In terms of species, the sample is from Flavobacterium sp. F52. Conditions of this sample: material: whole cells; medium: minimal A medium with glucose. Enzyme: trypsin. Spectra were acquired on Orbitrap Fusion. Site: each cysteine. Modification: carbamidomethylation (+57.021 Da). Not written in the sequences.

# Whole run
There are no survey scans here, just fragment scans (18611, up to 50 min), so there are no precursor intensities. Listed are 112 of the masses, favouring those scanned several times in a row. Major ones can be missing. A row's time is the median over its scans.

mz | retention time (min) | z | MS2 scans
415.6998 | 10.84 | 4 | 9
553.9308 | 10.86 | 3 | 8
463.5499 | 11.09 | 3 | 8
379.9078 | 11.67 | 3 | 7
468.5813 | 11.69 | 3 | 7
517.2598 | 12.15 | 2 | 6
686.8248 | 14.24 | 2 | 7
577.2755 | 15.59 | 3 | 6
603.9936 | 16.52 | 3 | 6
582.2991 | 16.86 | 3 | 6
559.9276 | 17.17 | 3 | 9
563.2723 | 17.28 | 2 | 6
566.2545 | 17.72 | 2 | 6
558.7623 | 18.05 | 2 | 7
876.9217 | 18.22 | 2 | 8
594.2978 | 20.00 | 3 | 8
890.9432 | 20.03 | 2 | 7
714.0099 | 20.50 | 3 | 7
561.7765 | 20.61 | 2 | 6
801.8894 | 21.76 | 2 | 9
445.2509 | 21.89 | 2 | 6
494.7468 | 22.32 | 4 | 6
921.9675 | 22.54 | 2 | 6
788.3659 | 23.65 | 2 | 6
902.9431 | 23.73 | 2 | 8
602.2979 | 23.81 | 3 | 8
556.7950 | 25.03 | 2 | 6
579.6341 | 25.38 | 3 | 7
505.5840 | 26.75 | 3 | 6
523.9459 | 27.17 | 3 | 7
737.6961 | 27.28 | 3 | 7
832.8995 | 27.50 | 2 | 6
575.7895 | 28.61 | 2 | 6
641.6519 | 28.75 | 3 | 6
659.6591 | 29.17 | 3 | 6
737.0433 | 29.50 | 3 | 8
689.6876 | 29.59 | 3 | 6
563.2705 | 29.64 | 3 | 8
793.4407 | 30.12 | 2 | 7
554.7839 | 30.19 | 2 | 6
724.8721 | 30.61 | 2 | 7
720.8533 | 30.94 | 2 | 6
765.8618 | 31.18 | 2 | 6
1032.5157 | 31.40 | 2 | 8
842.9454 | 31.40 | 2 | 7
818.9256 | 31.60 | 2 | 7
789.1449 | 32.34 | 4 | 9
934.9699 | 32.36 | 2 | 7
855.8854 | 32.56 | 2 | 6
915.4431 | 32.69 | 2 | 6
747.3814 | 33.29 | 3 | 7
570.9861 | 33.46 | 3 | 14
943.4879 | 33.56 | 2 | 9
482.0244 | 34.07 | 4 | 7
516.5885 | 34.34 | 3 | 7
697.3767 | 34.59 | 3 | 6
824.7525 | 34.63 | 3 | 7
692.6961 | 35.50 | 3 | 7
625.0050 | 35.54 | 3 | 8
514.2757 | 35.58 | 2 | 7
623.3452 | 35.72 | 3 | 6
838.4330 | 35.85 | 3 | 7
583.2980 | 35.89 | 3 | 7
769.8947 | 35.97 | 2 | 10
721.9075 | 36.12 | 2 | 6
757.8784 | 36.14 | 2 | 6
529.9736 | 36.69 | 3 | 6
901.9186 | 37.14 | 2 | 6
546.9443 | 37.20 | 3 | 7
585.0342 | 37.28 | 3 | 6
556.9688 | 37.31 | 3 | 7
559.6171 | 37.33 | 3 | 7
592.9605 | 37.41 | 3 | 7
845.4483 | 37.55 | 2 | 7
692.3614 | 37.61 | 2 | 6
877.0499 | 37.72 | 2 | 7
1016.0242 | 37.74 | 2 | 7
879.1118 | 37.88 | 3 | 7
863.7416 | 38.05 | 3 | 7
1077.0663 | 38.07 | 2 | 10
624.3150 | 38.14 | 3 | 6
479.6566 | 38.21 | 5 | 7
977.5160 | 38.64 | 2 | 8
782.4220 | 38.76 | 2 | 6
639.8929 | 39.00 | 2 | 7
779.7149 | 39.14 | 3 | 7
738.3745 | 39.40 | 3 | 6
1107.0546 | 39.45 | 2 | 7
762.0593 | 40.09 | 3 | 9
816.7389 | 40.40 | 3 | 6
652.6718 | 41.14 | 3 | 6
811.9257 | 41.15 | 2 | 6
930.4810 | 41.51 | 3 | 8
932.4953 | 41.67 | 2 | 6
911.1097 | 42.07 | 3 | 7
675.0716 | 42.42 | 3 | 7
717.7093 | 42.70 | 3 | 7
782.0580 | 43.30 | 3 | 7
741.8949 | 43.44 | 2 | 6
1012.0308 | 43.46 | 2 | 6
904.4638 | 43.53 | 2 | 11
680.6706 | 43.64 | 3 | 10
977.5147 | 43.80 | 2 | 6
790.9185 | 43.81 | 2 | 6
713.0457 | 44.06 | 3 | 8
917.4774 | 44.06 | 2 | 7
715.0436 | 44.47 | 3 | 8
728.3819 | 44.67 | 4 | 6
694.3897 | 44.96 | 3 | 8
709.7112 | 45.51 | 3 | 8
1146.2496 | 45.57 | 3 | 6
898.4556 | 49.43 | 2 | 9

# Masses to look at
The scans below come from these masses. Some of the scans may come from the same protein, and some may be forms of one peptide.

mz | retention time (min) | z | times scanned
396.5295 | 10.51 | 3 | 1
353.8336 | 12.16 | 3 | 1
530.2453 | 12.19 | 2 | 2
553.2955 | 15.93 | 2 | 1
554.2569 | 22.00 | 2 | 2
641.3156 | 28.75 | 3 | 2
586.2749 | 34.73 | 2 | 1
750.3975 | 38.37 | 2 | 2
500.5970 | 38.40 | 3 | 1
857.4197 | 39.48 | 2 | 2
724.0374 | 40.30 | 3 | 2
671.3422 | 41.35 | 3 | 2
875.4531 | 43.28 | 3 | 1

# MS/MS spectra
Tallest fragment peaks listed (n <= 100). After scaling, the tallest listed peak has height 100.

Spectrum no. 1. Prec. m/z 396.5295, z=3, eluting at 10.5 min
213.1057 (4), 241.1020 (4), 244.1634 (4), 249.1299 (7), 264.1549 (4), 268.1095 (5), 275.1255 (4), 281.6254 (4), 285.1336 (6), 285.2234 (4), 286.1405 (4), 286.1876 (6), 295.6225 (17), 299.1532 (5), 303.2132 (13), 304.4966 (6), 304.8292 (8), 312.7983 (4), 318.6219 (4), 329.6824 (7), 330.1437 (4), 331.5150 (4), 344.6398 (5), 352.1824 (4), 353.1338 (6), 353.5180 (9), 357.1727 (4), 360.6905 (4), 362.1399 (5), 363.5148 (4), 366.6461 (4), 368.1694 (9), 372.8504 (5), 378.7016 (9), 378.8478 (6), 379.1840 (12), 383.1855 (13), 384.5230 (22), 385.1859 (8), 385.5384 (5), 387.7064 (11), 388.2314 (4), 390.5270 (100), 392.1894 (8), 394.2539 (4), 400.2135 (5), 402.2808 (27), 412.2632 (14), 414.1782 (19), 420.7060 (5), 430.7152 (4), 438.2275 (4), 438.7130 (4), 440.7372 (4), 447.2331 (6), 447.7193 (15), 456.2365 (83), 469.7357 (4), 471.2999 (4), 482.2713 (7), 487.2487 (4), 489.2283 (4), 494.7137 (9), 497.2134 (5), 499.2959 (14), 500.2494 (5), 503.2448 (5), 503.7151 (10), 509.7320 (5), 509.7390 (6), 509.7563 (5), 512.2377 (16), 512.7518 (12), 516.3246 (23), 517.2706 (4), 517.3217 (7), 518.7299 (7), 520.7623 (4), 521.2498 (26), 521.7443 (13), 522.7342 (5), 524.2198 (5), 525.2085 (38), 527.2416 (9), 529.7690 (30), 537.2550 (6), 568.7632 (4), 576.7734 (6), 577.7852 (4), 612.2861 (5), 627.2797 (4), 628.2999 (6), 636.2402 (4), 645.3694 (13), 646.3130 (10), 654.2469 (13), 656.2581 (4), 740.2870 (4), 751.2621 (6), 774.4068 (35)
Best match: EFHEENVRK (99%)
Ion assignments:
303.2132  y2
402.2808  y3
516.3246  y4
645.3694  y5
774.4068  y6
387.7064  y6^2+
456.2365  y7^2+
529.7690  y8^2+
353.5180  y8^3+
414.1782  b3
286.1876  y2-17
499.2959  y4-17
378.7016  y6-18^2+
447.2331  y7-18^2+
447.7193  y7-17^2+
520.7623  y8-18^2+
525.2085  b4-18
654.2469  b5-18
512.2377  b8-18^2+
390.5270  precursor-18^3+
285.1336  int FH

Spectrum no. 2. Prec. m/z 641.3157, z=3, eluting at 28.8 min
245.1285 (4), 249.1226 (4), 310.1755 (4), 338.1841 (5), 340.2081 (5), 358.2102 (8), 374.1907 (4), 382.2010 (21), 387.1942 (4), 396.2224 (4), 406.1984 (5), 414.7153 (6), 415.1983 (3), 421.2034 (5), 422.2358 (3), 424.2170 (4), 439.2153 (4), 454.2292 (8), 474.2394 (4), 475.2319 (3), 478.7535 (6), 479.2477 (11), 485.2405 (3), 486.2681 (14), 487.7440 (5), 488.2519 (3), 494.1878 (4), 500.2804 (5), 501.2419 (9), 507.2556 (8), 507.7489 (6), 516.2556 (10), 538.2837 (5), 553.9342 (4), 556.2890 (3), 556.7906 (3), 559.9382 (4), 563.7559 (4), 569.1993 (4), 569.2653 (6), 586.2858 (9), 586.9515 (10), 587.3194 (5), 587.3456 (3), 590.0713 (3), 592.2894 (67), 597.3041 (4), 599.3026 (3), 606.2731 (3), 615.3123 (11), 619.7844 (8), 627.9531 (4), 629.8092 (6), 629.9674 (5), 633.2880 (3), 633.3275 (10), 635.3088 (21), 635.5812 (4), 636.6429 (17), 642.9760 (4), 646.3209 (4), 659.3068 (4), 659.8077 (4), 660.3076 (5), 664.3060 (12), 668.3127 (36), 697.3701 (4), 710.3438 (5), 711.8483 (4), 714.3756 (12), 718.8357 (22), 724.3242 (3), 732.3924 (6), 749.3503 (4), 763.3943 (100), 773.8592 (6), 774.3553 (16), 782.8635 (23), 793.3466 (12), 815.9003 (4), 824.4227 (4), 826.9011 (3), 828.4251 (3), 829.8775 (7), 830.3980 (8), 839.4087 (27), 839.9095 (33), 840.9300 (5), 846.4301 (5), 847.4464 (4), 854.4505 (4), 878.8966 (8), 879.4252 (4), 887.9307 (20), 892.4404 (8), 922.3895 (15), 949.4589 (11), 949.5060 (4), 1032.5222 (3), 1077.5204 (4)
Best match: FPLQTPTSKEEYYYR (99%)
Ion assignments:
338.1841  y2
501.2419  y3
664.3060  y4
793.3466  y5
922.3895  y6
569.2653  y8^2+
619.7844  y9^2+
668.3127  y10^2+
718.8357  y11^2+
782.8635  y12^2+
839.4087  y13^2+
559.9382  y13^3+
887.9307  y14^2+
592.2894  y14^3+
245.1285  b2
358.2102  b3
486.2681  b4
587.3194  b5
629.8092  b11^2+
659.3068  y10-18^2+
773.8592  y12-18^2+
774.3553  y12-17^2+
830.3980  y13-18^2+
879.4252  y14-17^2+
556.2890  b10-18^2+
635.3088  precursor-18^3+
556.7906  b10-18^2+ 13C
659.8077  y10-18^2+ 13C
660.3076  y10-18^2+ 13C2
839.9095  y13^2+ 13C
Another precursor seems to contribute: EFKVEVNQGEPQVEYK (3+, m/z 641.65): y2 310.1755, y3 439.2153, y4 538.2837, b6 732.3924, y6 763.3943, b7 846.4301, y7 892.4404, y8 949.4589, y9 1077.5204

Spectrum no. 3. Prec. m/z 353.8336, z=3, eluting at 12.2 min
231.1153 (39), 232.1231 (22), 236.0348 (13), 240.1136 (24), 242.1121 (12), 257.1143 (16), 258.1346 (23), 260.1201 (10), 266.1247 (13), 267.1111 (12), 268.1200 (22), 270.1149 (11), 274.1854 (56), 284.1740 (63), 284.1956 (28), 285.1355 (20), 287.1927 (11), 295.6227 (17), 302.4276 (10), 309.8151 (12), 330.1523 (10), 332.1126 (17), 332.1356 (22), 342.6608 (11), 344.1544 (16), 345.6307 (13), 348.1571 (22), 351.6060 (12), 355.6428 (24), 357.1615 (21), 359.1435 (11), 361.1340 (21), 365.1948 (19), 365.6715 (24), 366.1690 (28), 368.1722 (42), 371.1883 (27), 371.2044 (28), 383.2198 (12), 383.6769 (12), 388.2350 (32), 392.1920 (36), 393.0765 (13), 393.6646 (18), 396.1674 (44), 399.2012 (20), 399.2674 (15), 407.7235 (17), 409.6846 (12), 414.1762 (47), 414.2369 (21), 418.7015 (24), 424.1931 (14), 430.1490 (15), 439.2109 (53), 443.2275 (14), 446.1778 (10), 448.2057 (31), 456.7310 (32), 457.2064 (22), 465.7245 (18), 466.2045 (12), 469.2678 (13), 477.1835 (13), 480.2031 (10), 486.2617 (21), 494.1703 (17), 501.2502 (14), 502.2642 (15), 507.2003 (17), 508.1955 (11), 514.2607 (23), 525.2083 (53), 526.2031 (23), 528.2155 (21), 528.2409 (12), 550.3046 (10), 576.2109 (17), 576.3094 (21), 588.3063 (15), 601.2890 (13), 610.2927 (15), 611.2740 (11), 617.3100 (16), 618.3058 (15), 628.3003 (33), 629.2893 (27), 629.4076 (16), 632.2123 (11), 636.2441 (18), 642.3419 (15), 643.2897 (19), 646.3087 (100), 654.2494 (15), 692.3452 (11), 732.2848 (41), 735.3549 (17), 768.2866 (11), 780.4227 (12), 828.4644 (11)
Relative to scan 1, the neutral mass is about 128.09 Da lighter. Recurring here: scan 1's b3. Moved by the same mass, divided by the ion's charge: that scan's y3 to 274.1854 (y2 here), y4 to 388.2350 (y3 here), y6 to 646.3087 (y5 here), y7^2+ to 392.1920 (y6^2+ here), y8^2+ to 465.7245 (y7^2+ here).
Best match: EFHEENVR (98%)
Ion assignments:
274.1854  y2
388.2350  y3
646.3087  y5
392.1920  y6^2+
465.7245  y7^2+
414.1762  b3
371.2044  y3-17
628.3003  y5-18
629.2893  y5-17
383.6769  y6-17^2+
457.2064  y7-17^2+
396.1674  b3-18
525.2083  b4-18
654.2494  b5-18
768.2866  b6-18
348.1571  precursor-17^3+

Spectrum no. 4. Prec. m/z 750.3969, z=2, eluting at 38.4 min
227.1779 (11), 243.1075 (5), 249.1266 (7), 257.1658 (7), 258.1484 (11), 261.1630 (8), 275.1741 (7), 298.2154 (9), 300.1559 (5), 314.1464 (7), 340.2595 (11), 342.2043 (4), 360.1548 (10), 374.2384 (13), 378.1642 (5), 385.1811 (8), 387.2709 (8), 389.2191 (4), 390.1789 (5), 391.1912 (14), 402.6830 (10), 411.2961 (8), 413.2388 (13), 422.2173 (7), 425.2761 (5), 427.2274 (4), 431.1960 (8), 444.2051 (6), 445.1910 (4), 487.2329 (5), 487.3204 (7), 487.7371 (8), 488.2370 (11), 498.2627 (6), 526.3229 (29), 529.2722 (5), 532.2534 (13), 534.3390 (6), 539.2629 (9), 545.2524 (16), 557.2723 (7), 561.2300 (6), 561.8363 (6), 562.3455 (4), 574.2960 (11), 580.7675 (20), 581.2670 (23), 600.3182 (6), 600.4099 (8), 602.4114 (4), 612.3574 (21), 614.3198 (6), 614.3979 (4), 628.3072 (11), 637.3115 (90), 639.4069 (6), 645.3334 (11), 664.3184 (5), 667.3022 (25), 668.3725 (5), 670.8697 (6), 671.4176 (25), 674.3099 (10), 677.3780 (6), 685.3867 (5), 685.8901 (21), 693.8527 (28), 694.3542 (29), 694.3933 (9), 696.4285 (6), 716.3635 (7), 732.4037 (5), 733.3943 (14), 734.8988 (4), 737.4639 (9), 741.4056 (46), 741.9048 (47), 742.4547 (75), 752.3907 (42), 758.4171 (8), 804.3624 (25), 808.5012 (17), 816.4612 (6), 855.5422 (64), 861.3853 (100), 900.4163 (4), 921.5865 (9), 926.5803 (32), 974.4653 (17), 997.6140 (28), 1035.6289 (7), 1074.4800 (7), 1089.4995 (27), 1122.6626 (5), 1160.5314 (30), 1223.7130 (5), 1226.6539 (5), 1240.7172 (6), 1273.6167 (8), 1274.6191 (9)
Best match: LLLADIGHFESER (95%)
Ion assignments:
391.1912  y3
667.3022  y5
804.3624  y6
402.6830  y6^2+
861.3853  y7
431.1960  y7^2+
974.4653  y8
487.7371  y8^2+
1089.4995  y9
545.2524  y9^2+
1160.5314  y10
580.7675  y10^2+
1273.6167  y11
637.3115  y11^2+
693.8527  y12^2+
227.1779  b2
340.2595  b3
411.2961  b4
526.3229  b5
639.4069  b6
696.4285  b7
628.3072  y11-18^2+
300.1559  int LAD
413.2388  int LLAD
581.2670  y10^2+ 13C
694.3542  y12^2+ 13C
1274.6191  y11 13C

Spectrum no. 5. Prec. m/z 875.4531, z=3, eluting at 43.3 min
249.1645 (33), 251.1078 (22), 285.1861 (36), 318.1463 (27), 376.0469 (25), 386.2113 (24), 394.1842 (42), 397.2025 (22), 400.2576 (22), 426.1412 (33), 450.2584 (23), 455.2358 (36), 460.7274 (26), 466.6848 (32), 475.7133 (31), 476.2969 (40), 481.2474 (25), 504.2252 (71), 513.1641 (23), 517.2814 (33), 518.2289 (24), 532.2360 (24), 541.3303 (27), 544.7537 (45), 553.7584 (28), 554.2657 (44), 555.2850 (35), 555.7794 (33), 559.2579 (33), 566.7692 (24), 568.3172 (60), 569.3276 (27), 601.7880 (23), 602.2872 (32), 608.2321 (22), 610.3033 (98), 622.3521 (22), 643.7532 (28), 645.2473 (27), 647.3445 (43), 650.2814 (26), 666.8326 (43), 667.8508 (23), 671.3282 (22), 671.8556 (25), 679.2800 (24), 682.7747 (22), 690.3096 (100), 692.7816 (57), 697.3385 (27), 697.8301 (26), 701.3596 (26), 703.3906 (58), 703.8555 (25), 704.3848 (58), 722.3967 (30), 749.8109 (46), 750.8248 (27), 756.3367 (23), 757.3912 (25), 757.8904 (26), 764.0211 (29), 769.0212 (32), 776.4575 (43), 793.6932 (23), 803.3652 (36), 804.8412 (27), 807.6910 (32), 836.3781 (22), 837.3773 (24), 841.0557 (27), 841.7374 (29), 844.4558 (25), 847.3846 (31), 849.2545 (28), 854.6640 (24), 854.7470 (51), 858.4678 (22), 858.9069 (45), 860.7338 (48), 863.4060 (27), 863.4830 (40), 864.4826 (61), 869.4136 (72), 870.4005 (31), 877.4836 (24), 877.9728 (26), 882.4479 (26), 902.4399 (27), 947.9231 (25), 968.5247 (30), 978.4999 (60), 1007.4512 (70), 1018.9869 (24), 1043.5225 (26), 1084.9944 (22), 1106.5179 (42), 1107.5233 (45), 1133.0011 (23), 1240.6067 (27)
Best match: QLM[+15.9949]SDVPYGVLLSGGLDSSITSAVAK (90%)
Ion assignments:
776.4575  y8
863.4830  y9
978.4999  y10
703.3906  y15^2+
690.3096  b6
1007.4512  b9
1106.5179  b10
481.2474  y10-17^2+
1107.5233  b10 13C

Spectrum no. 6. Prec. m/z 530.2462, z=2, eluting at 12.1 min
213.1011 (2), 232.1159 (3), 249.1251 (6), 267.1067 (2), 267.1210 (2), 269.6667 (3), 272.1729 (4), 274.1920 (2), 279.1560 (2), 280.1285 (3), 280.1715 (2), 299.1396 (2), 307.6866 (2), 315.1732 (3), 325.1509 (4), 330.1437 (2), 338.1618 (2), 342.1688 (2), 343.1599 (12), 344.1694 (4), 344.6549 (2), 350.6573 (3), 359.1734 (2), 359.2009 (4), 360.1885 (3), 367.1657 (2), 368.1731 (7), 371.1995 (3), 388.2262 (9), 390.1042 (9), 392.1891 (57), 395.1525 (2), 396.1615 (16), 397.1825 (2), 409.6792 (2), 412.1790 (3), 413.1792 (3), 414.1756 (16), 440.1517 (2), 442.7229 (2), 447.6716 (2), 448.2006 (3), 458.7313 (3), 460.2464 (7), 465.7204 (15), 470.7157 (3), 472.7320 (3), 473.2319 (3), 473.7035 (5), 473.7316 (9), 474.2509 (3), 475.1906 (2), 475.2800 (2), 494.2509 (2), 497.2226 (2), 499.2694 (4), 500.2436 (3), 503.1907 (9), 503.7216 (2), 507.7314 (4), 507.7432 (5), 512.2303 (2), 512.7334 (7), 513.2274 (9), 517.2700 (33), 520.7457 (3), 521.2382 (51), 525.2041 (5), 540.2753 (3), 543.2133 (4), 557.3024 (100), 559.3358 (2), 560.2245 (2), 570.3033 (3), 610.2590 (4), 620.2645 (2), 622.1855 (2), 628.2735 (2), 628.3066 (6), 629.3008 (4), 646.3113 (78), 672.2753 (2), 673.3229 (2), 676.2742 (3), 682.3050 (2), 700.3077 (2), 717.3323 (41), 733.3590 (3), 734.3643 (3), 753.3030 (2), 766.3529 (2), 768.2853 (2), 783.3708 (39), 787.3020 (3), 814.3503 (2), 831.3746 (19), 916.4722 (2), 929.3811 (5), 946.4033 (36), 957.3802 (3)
The same neutral mass as scan 3, at another charge and at about the same time. Recurring here: scan 3's b3, y2, y3, y5, y6^2+ and y7^2+.
Best match: EFHEENVR (99%)
Ion assignments:
274.1920  y2
388.2262  y3
517.2700  y4
646.3113  y5
783.3708  y6
392.1891  y6^2+
465.7204  y7^2+
414.1756  b3
543.2133  b4
371.1995  y3-17
499.2694  y4-18
500.2436  y4-17
628.3066  y5-18
766.3529  y6-17
396.1615  b3-18
525.2041  b4-18
768.2853  b6-18
249.1251  a2
521.2382  precursor-18^2+
267.1067  int HE
325.1509  int ENV-18
343.1599  int ENV
Another precursor seems to contribute: LNNCPTSPR (2+, m/z 529.75): y2 272.1729, y3 359.2009, y4 460.2464, y5 557.3024, b6 700.3077, y6 717.3323, y7 831.3746

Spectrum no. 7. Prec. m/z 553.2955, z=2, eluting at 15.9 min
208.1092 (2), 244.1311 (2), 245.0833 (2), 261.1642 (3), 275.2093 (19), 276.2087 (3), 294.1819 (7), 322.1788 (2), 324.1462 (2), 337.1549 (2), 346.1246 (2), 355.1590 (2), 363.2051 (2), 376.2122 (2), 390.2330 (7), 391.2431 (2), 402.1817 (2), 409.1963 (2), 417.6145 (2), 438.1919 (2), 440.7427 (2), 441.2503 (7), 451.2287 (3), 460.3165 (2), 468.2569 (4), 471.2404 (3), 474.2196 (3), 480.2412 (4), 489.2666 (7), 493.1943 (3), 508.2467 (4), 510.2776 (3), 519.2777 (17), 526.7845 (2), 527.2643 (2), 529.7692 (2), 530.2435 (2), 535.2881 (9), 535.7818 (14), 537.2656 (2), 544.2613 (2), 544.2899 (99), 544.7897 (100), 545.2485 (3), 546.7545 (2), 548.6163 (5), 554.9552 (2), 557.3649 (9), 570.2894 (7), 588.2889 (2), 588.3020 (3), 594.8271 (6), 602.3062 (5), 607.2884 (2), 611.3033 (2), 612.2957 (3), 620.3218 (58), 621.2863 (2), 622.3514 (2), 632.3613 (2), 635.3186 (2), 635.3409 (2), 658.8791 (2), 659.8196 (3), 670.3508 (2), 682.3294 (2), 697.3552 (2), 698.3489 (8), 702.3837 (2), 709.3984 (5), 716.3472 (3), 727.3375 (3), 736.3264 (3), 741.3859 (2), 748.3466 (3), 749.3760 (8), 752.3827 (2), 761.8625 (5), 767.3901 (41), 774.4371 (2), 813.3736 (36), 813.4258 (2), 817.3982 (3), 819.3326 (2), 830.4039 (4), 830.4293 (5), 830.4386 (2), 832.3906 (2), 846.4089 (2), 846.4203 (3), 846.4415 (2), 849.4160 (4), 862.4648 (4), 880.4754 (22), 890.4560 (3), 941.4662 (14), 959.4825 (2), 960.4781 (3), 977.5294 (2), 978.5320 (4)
Best match: QPLFTEDKK (99%)
Ion assignments:
275.2093  y2
390.2330  y3
519.2777  y4
620.3218  y5
767.3901  y6
880.4754  y7
440.7427  y7^2+
977.5294  y8
489.2666  y8^2+
716.3472  b6
959.4825  b8
480.2412  b8^2+
602.3062  y5-18
749.3760  y6-18
862.4648  y7-18
208.1092  b2-18
322.1788  b3-17
468.2569  b4-18
570.2894  b5-17
698.3489  b6-18
813.3736  b7-18
941.4662  b8-18
471.2404  b8-18^2+
544.2899  precursor-18^2+
544.7897  precursor-17^2+
346.1246  int TED
474.2196  int TEDK
493.1943  int FTED
588.3020  int PLFTE

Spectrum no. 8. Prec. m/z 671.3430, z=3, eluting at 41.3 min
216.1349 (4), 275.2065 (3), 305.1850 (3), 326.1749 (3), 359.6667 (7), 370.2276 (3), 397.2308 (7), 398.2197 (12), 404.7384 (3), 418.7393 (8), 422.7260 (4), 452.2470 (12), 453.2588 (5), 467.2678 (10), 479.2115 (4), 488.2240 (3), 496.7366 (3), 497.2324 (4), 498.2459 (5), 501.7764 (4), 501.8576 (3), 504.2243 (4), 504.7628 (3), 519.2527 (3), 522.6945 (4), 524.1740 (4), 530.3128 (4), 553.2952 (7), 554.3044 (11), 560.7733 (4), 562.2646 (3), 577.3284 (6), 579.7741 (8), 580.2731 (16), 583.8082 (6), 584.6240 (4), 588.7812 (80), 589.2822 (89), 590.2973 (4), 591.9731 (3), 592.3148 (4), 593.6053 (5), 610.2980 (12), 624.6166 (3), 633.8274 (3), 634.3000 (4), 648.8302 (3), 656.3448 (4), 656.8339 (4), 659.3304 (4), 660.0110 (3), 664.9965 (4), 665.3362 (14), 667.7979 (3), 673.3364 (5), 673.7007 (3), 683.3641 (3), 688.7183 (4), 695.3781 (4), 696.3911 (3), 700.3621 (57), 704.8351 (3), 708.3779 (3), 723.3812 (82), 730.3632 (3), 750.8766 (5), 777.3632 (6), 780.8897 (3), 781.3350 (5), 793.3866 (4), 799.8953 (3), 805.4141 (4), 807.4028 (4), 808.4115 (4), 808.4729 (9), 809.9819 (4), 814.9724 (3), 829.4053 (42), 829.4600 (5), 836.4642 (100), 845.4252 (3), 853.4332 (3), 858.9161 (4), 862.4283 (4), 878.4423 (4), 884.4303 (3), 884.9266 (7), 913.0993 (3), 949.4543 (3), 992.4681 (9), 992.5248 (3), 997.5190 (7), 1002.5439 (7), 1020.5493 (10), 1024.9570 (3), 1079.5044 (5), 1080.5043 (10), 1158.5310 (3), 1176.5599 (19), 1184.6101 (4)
Best match: IFHPDLLPSYEFTFASK (99%)
Ion assignments:
305.1850  y3
452.2470  y4
553.2952  y5
700.3621  y6
829.4053  y7
992.4681  y8
496.7366  y8^2+
1079.5044  y9
1176.5599  y10
588.7812  y10^2+
584.6240  y15^3+
398.2197  b3
610.2980  b5
723.3812  b6
836.4642  b7
418.7393  b7^2+
467.2678  b8^2+
1020.5493  b9
592.3148  b10^2+
656.8339  b11^2+
730.3632  b12^2+
780.8897  b13^2+
216.1349  y2-18
488.2240  y8-17^2+
1158.5310  y10-18
579.7741  y10-18^2+
580.2731  y10-17^2+
750.8766  y13-17^2+
1002.5439  b9-18
501.7764  b9-18^2+
845.4252  b14-18^2+
370.2276  a3
808.4729  a7
665.3362  precursor-18^3+
589.2822  y10^2+ 13C

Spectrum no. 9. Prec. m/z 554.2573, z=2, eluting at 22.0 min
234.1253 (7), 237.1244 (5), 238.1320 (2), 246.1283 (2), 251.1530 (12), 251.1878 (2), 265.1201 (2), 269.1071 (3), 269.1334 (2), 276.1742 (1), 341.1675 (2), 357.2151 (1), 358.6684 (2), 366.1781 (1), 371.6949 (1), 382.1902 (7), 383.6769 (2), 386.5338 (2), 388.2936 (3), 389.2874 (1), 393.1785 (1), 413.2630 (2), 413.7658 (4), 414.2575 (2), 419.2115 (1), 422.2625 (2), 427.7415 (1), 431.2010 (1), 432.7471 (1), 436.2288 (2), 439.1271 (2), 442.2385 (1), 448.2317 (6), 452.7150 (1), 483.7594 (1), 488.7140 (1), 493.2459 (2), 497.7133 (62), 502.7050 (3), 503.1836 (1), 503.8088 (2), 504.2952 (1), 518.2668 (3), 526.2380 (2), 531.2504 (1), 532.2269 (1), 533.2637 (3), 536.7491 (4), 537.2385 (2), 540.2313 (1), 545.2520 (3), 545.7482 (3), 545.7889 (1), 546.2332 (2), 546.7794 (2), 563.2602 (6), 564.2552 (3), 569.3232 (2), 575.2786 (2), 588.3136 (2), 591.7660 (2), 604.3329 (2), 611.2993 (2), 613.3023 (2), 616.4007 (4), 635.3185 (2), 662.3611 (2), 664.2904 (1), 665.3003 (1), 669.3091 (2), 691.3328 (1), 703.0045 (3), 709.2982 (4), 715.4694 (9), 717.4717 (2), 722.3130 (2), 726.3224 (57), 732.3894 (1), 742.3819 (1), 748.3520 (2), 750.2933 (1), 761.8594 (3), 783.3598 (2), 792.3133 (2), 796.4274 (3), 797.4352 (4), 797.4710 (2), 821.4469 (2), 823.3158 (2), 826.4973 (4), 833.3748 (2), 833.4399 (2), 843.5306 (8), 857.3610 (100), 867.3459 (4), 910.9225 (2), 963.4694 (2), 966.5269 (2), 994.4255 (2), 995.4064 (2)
Best match: LHMYDCLR (99%)
Ion assignments:
448.2317  y3
563.2602  y4
726.3224  y5
857.3610  y6
994.4255  y7
497.7133  y7^2+
251.1530  b2
382.1902  b3
545.2520  b4
431.2010  y3-17
546.2332  y4-17
709.2982  y5-17
488.7140  y7-18^2+
545.7482  precursor-17^2+
269.1071  int HM
439.1271  int YDC

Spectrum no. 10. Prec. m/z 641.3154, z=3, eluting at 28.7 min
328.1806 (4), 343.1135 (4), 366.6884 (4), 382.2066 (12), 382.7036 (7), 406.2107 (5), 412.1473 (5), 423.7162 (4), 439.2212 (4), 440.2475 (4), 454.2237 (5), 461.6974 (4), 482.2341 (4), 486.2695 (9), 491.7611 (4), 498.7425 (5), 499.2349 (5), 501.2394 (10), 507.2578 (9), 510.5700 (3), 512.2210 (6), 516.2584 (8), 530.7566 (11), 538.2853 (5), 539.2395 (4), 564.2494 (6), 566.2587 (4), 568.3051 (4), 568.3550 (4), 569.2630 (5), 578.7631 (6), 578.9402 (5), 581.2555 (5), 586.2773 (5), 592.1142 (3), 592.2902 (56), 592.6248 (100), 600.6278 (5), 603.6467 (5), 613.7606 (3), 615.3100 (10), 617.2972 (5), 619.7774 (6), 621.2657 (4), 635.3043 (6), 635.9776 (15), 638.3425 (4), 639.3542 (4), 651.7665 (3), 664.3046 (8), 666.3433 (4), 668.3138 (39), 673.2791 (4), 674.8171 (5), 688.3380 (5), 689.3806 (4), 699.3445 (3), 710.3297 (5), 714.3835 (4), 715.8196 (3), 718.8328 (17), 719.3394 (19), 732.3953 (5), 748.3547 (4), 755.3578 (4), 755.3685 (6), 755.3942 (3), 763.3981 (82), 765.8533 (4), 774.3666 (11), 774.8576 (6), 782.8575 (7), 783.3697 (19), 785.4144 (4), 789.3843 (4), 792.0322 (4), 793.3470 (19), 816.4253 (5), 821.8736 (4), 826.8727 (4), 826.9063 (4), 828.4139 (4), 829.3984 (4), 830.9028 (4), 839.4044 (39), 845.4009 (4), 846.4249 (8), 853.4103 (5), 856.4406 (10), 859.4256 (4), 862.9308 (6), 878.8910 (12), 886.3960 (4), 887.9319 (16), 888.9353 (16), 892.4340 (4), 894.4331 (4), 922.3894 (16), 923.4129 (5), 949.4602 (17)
The same precursor as scan 2 and at about the same time. Recurring here: that scan's y8^2+, y9^2+, y10^2+, y11^2+, y12^2+, y13^2+, y14^2+ and y14^3+.
Best match: FPLQTPTSKEEYYYR (99%)
Ion assignments:
501.2394  y3
664.3046  y4
793.3470  y5
922.3894  y6
461.6974  y6^2+
569.2630  y8^2+
619.7774  y9^2+
668.3138  y10^2+
718.8328  y11^2+
782.8575  y12^2+
839.4044  y13^2+
887.9319  y14^2+
592.2902  y14^3+
486.2695  b4
785.4144  b7
635.3043  precursor-18^3+
440.2475  int PLQT
638.3425  int PLQTPT
592.6248  y14^3+ 13C
719.3394  y11^2+ 13C
Another precursor seems to contribute: EFKVEVNQGEPQVEYK (3+, m/z 641.65): y4 538.2853, y5 666.3433, y6 763.3981, b7 846.4249, y7 892.4340, y8 949.4602

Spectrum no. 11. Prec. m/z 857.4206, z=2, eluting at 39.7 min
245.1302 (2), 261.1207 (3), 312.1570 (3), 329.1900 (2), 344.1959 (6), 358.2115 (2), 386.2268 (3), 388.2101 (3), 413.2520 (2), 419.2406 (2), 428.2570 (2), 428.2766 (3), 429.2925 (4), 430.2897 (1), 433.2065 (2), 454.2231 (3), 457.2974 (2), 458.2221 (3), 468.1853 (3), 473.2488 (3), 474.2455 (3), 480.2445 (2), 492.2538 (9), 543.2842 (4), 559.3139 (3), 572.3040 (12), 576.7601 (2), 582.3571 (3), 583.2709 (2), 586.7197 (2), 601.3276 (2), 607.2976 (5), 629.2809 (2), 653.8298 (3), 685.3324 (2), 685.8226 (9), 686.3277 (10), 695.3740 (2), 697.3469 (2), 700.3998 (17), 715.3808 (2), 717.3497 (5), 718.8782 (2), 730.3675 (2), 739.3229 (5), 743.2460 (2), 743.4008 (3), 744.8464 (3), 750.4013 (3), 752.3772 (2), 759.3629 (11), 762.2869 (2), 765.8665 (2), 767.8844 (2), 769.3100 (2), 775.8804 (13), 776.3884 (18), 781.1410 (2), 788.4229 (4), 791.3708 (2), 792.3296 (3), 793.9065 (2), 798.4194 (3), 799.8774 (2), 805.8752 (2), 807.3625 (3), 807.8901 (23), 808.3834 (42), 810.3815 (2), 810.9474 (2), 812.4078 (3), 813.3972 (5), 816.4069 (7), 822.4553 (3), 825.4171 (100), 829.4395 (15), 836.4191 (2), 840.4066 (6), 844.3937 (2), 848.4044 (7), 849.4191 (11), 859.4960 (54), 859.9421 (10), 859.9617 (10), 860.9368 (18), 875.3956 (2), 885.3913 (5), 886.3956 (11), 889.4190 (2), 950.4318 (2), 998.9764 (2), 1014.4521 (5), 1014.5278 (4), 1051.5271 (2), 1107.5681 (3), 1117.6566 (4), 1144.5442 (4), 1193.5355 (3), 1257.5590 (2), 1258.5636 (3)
Best match: VPFLDKEFMDVAM[+15.9949]R (95%)
Ion assignments:
492.2538  y4
607.2976  y5
885.3913  y7
1014.4521  y8
1257.5590  y10
629.2809  y10^2+
685.8226  y11^2+
759.3629  y12^2+
807.8901  y13^2+
344.1959  b3
572.3040  b5
700.3998  b6
829.4395  b7
1107.5681  b9
329.1900  y3-64
428.2570  y4-64
474.2455  y4-18
543.2842  y5-64
950.4318  y8-64
775.8804  y13-64^2+
812.4078  b7-17
480.2445  b8-17^2+
825.4171  precursor-64^2+
848.4044  precursor-18^2+
358.2115  int PFL
686.3277  y11^2+ 13C
776.3884  y13-64^2+ 13C

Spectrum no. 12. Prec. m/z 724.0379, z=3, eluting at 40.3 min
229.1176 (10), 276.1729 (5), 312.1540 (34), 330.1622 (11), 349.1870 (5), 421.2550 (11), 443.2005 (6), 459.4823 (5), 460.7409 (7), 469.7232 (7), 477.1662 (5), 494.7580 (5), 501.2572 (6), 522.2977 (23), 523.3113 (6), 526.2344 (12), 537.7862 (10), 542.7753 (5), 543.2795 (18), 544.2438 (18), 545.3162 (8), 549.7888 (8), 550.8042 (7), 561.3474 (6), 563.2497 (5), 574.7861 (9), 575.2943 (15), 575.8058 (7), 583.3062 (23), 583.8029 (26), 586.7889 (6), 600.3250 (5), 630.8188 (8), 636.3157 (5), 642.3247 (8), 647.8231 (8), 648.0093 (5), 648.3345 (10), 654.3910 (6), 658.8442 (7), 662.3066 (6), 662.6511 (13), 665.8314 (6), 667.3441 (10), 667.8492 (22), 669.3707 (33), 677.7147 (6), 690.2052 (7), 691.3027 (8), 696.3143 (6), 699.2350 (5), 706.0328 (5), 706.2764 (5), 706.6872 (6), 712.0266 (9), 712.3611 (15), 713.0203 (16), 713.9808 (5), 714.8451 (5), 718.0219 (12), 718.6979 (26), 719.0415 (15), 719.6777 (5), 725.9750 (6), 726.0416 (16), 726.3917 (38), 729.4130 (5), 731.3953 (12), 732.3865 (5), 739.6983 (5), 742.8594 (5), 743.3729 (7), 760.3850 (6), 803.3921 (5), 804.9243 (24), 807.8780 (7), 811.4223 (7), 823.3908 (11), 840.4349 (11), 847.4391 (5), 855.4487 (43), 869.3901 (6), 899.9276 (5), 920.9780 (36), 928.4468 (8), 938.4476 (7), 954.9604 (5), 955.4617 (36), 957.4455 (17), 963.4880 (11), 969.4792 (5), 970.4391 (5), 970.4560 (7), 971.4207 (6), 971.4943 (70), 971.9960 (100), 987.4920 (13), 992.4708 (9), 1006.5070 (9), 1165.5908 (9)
Best match: EVTMTFKPAPIN[+0.9840]NGFTFVR (60%) or EVTMTFKPAPINN[+0.9840]GFTFVR (40%)
Ion assignments under the best match:
421.2550  y3
522.2977  y4
669.3707  y5
726.3917  y6
840.4349  y7
955.4617  y8
1165.5908  y10
583.3062  y10^2+
667.3441  y12^2+
731.3953  y13^2+
804.9243  y14^2+
855.4487  y15^2+
920.9780  y16^2+
971.4943  y17^2+
229.1176  b2
330.1622  b3
665.8314  b12^2+
938.4476  y8-17
469.7232  y8-17^2+
574.7861  y10-17^2+
658.8442  y12-17^2+
312.1540  b3-18
443.2005  b4-18
544.2438  b5-18
691.3027  b6-18
987.4920  b9-18
542.7753  b10-18^2+
543.2795  b10-17^2+
742.8594  b14-17^2+
718.0219  precursor-18^3+
583.8029  y10^2+ 13C
971.9960  y17^2+ 13C

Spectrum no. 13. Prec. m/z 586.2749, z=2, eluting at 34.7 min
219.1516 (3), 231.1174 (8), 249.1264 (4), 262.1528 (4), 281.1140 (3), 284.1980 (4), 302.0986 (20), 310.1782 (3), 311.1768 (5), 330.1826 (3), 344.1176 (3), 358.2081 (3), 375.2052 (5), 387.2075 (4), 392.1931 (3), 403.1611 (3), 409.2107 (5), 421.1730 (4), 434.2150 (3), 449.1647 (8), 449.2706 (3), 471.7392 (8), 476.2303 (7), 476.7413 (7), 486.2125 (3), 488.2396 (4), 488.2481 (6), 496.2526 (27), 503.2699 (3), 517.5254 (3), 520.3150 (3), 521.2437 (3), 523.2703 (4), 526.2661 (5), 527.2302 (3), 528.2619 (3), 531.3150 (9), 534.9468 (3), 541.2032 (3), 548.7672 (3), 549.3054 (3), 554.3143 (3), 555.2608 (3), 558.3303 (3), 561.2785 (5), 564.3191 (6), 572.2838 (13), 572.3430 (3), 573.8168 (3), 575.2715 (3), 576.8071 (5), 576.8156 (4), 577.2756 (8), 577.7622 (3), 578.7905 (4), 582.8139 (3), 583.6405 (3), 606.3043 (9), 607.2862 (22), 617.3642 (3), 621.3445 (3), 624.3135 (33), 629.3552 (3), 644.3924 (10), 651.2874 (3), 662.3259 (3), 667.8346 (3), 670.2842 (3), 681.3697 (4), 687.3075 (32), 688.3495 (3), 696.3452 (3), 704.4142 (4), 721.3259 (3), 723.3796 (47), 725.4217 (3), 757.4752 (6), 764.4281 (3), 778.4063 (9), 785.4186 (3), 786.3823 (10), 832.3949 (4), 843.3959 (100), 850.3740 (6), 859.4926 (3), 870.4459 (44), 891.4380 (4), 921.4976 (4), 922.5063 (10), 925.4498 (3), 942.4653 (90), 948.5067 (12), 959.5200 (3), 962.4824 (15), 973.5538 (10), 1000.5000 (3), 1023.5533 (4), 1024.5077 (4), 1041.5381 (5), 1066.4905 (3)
Best match: DGEFVQWYK (99%)
Ion assignments:
310.1782  y2
496.2526  y3
624.3135  y4
723.3796  y5
870.4459  y6
302.0986  b3
449.1647  b4
606.3043  y4-18
607.2862  y4-17
421.1730  a4
577.7622  precursor-17^2+
561.2785  int FVQW
577.2756  int VQWY

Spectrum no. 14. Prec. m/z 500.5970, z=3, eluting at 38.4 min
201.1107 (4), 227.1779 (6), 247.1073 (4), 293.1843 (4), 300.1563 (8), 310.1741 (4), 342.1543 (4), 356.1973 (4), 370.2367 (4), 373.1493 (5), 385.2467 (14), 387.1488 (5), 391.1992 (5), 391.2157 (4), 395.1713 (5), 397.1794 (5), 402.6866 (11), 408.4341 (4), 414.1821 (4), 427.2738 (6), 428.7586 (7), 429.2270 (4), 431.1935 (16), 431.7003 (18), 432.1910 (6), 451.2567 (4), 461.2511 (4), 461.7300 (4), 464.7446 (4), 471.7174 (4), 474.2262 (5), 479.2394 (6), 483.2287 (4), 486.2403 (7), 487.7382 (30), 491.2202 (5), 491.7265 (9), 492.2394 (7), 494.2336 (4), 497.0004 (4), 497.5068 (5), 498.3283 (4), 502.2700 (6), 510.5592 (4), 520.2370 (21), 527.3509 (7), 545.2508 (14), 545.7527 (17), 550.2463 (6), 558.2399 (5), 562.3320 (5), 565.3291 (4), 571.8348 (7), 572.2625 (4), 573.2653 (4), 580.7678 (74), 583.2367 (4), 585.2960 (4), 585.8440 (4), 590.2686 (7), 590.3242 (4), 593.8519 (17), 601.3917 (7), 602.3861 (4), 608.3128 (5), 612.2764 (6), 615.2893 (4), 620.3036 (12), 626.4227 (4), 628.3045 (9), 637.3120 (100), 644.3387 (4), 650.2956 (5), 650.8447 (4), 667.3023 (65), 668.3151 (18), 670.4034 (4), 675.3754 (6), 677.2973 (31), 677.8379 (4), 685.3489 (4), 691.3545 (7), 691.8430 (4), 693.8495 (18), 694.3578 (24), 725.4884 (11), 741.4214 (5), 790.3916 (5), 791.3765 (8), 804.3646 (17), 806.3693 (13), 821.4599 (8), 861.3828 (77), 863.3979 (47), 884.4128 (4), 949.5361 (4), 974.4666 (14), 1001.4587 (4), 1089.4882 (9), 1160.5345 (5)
The same neutral mass as scan 4, in a different charge state and at about the same time. Shared peaks include scan 4's y8, y8^2+, y9, y9^2+, y10, y10^2+, y11^2+ and y12^2+.
Best match: LLLADIGHFESER (95%)
Ion assignments:
391.1992  y3
520.2370  y4
667.3023  y5
804.3646  y6
402.6866  y6^2+
861.3828  y7
431.1935  y7^2+
974.4666  y8
487.7382  y8^2+
1089.4882  y9
545.2508  y9^2+
1160.5345  y10
580.7678  y10^2+
637.3120  y11^2+
693.8495  y12^2+
227.1779  b2
572.2625  y10-17^2+
628.3045  y11-18^2+
685.3489  y12-17^2+
300.1563  int LAD
342.1543  int GHF
545.7527  y9^2+ 13C

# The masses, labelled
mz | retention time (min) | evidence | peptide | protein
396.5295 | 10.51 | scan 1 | EFHEENVRK | asparagine synthase (glutamine-hydrolyzing) (A0A1G5EHP0)
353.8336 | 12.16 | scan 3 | EFHEENVR | asparagine synthase (glutamine-hydrolyzing) (A0A1G5EHP0)
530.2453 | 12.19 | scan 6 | EFHEENVR | asparagine synthase (glutamine-hydrolyzing) (A0A1G5EHP0)
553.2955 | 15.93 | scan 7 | QPLFTEDKK | asparagine synthase (glutamine-hydrolyzing) (A0A1G5EHP0)
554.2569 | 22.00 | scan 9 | LHMYDCLR | asparagine synthase (glutamine-hydrolyzing) (A0A1G5EHP0)
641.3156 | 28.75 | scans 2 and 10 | FPLQTPTSKEEYYYR | asparagine synthase (glutamine-hydrolyzing) (A0A1G5EHP0)
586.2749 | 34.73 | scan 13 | DGEFVQWYK | asparagine synthase (glutamine-hydrolyzing) (A0A1G5EHP0)
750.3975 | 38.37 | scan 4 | LLLADIGHFESER | GTP cyclohydrolase 1 type 2 homolog (A0ABY0M084)
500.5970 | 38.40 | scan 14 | LLLADIGHFESER | GTP cyclohydrolase 1 type 2 homolog (A0ABY0M084)
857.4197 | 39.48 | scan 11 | VPFLDKEFMDVAM[+15.9949]R | asparagine synthase (glutamine-hydrolyzing) (A0A1G5EHP0)
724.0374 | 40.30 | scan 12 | EVTMTFKPAPIN[+0.9840]NGFTFVR (site uncertain) | -
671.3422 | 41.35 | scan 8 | IFHPDLLPSYEFTFASK | -
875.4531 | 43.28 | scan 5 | QLM[+15.9949]SDVPYGVLLSGGLDSSITSAVAK | asparagine synthase (glutamine-hydrolyzing) (A0A1G5EHP0)

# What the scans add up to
- Scans 1, 2, 3, 5, 6, 7, 9, 10, 11 and 13: 8 peptides of asparagine synthase (glutamine-hydrolyzing) (asnB_2, A0A1G5EHP0, Flavobacterium anhuiense). These scans cover residues 61-69, 185-193, 223-248, 369-377, 381-388, 402-415 and 486-500 of its 558 residues.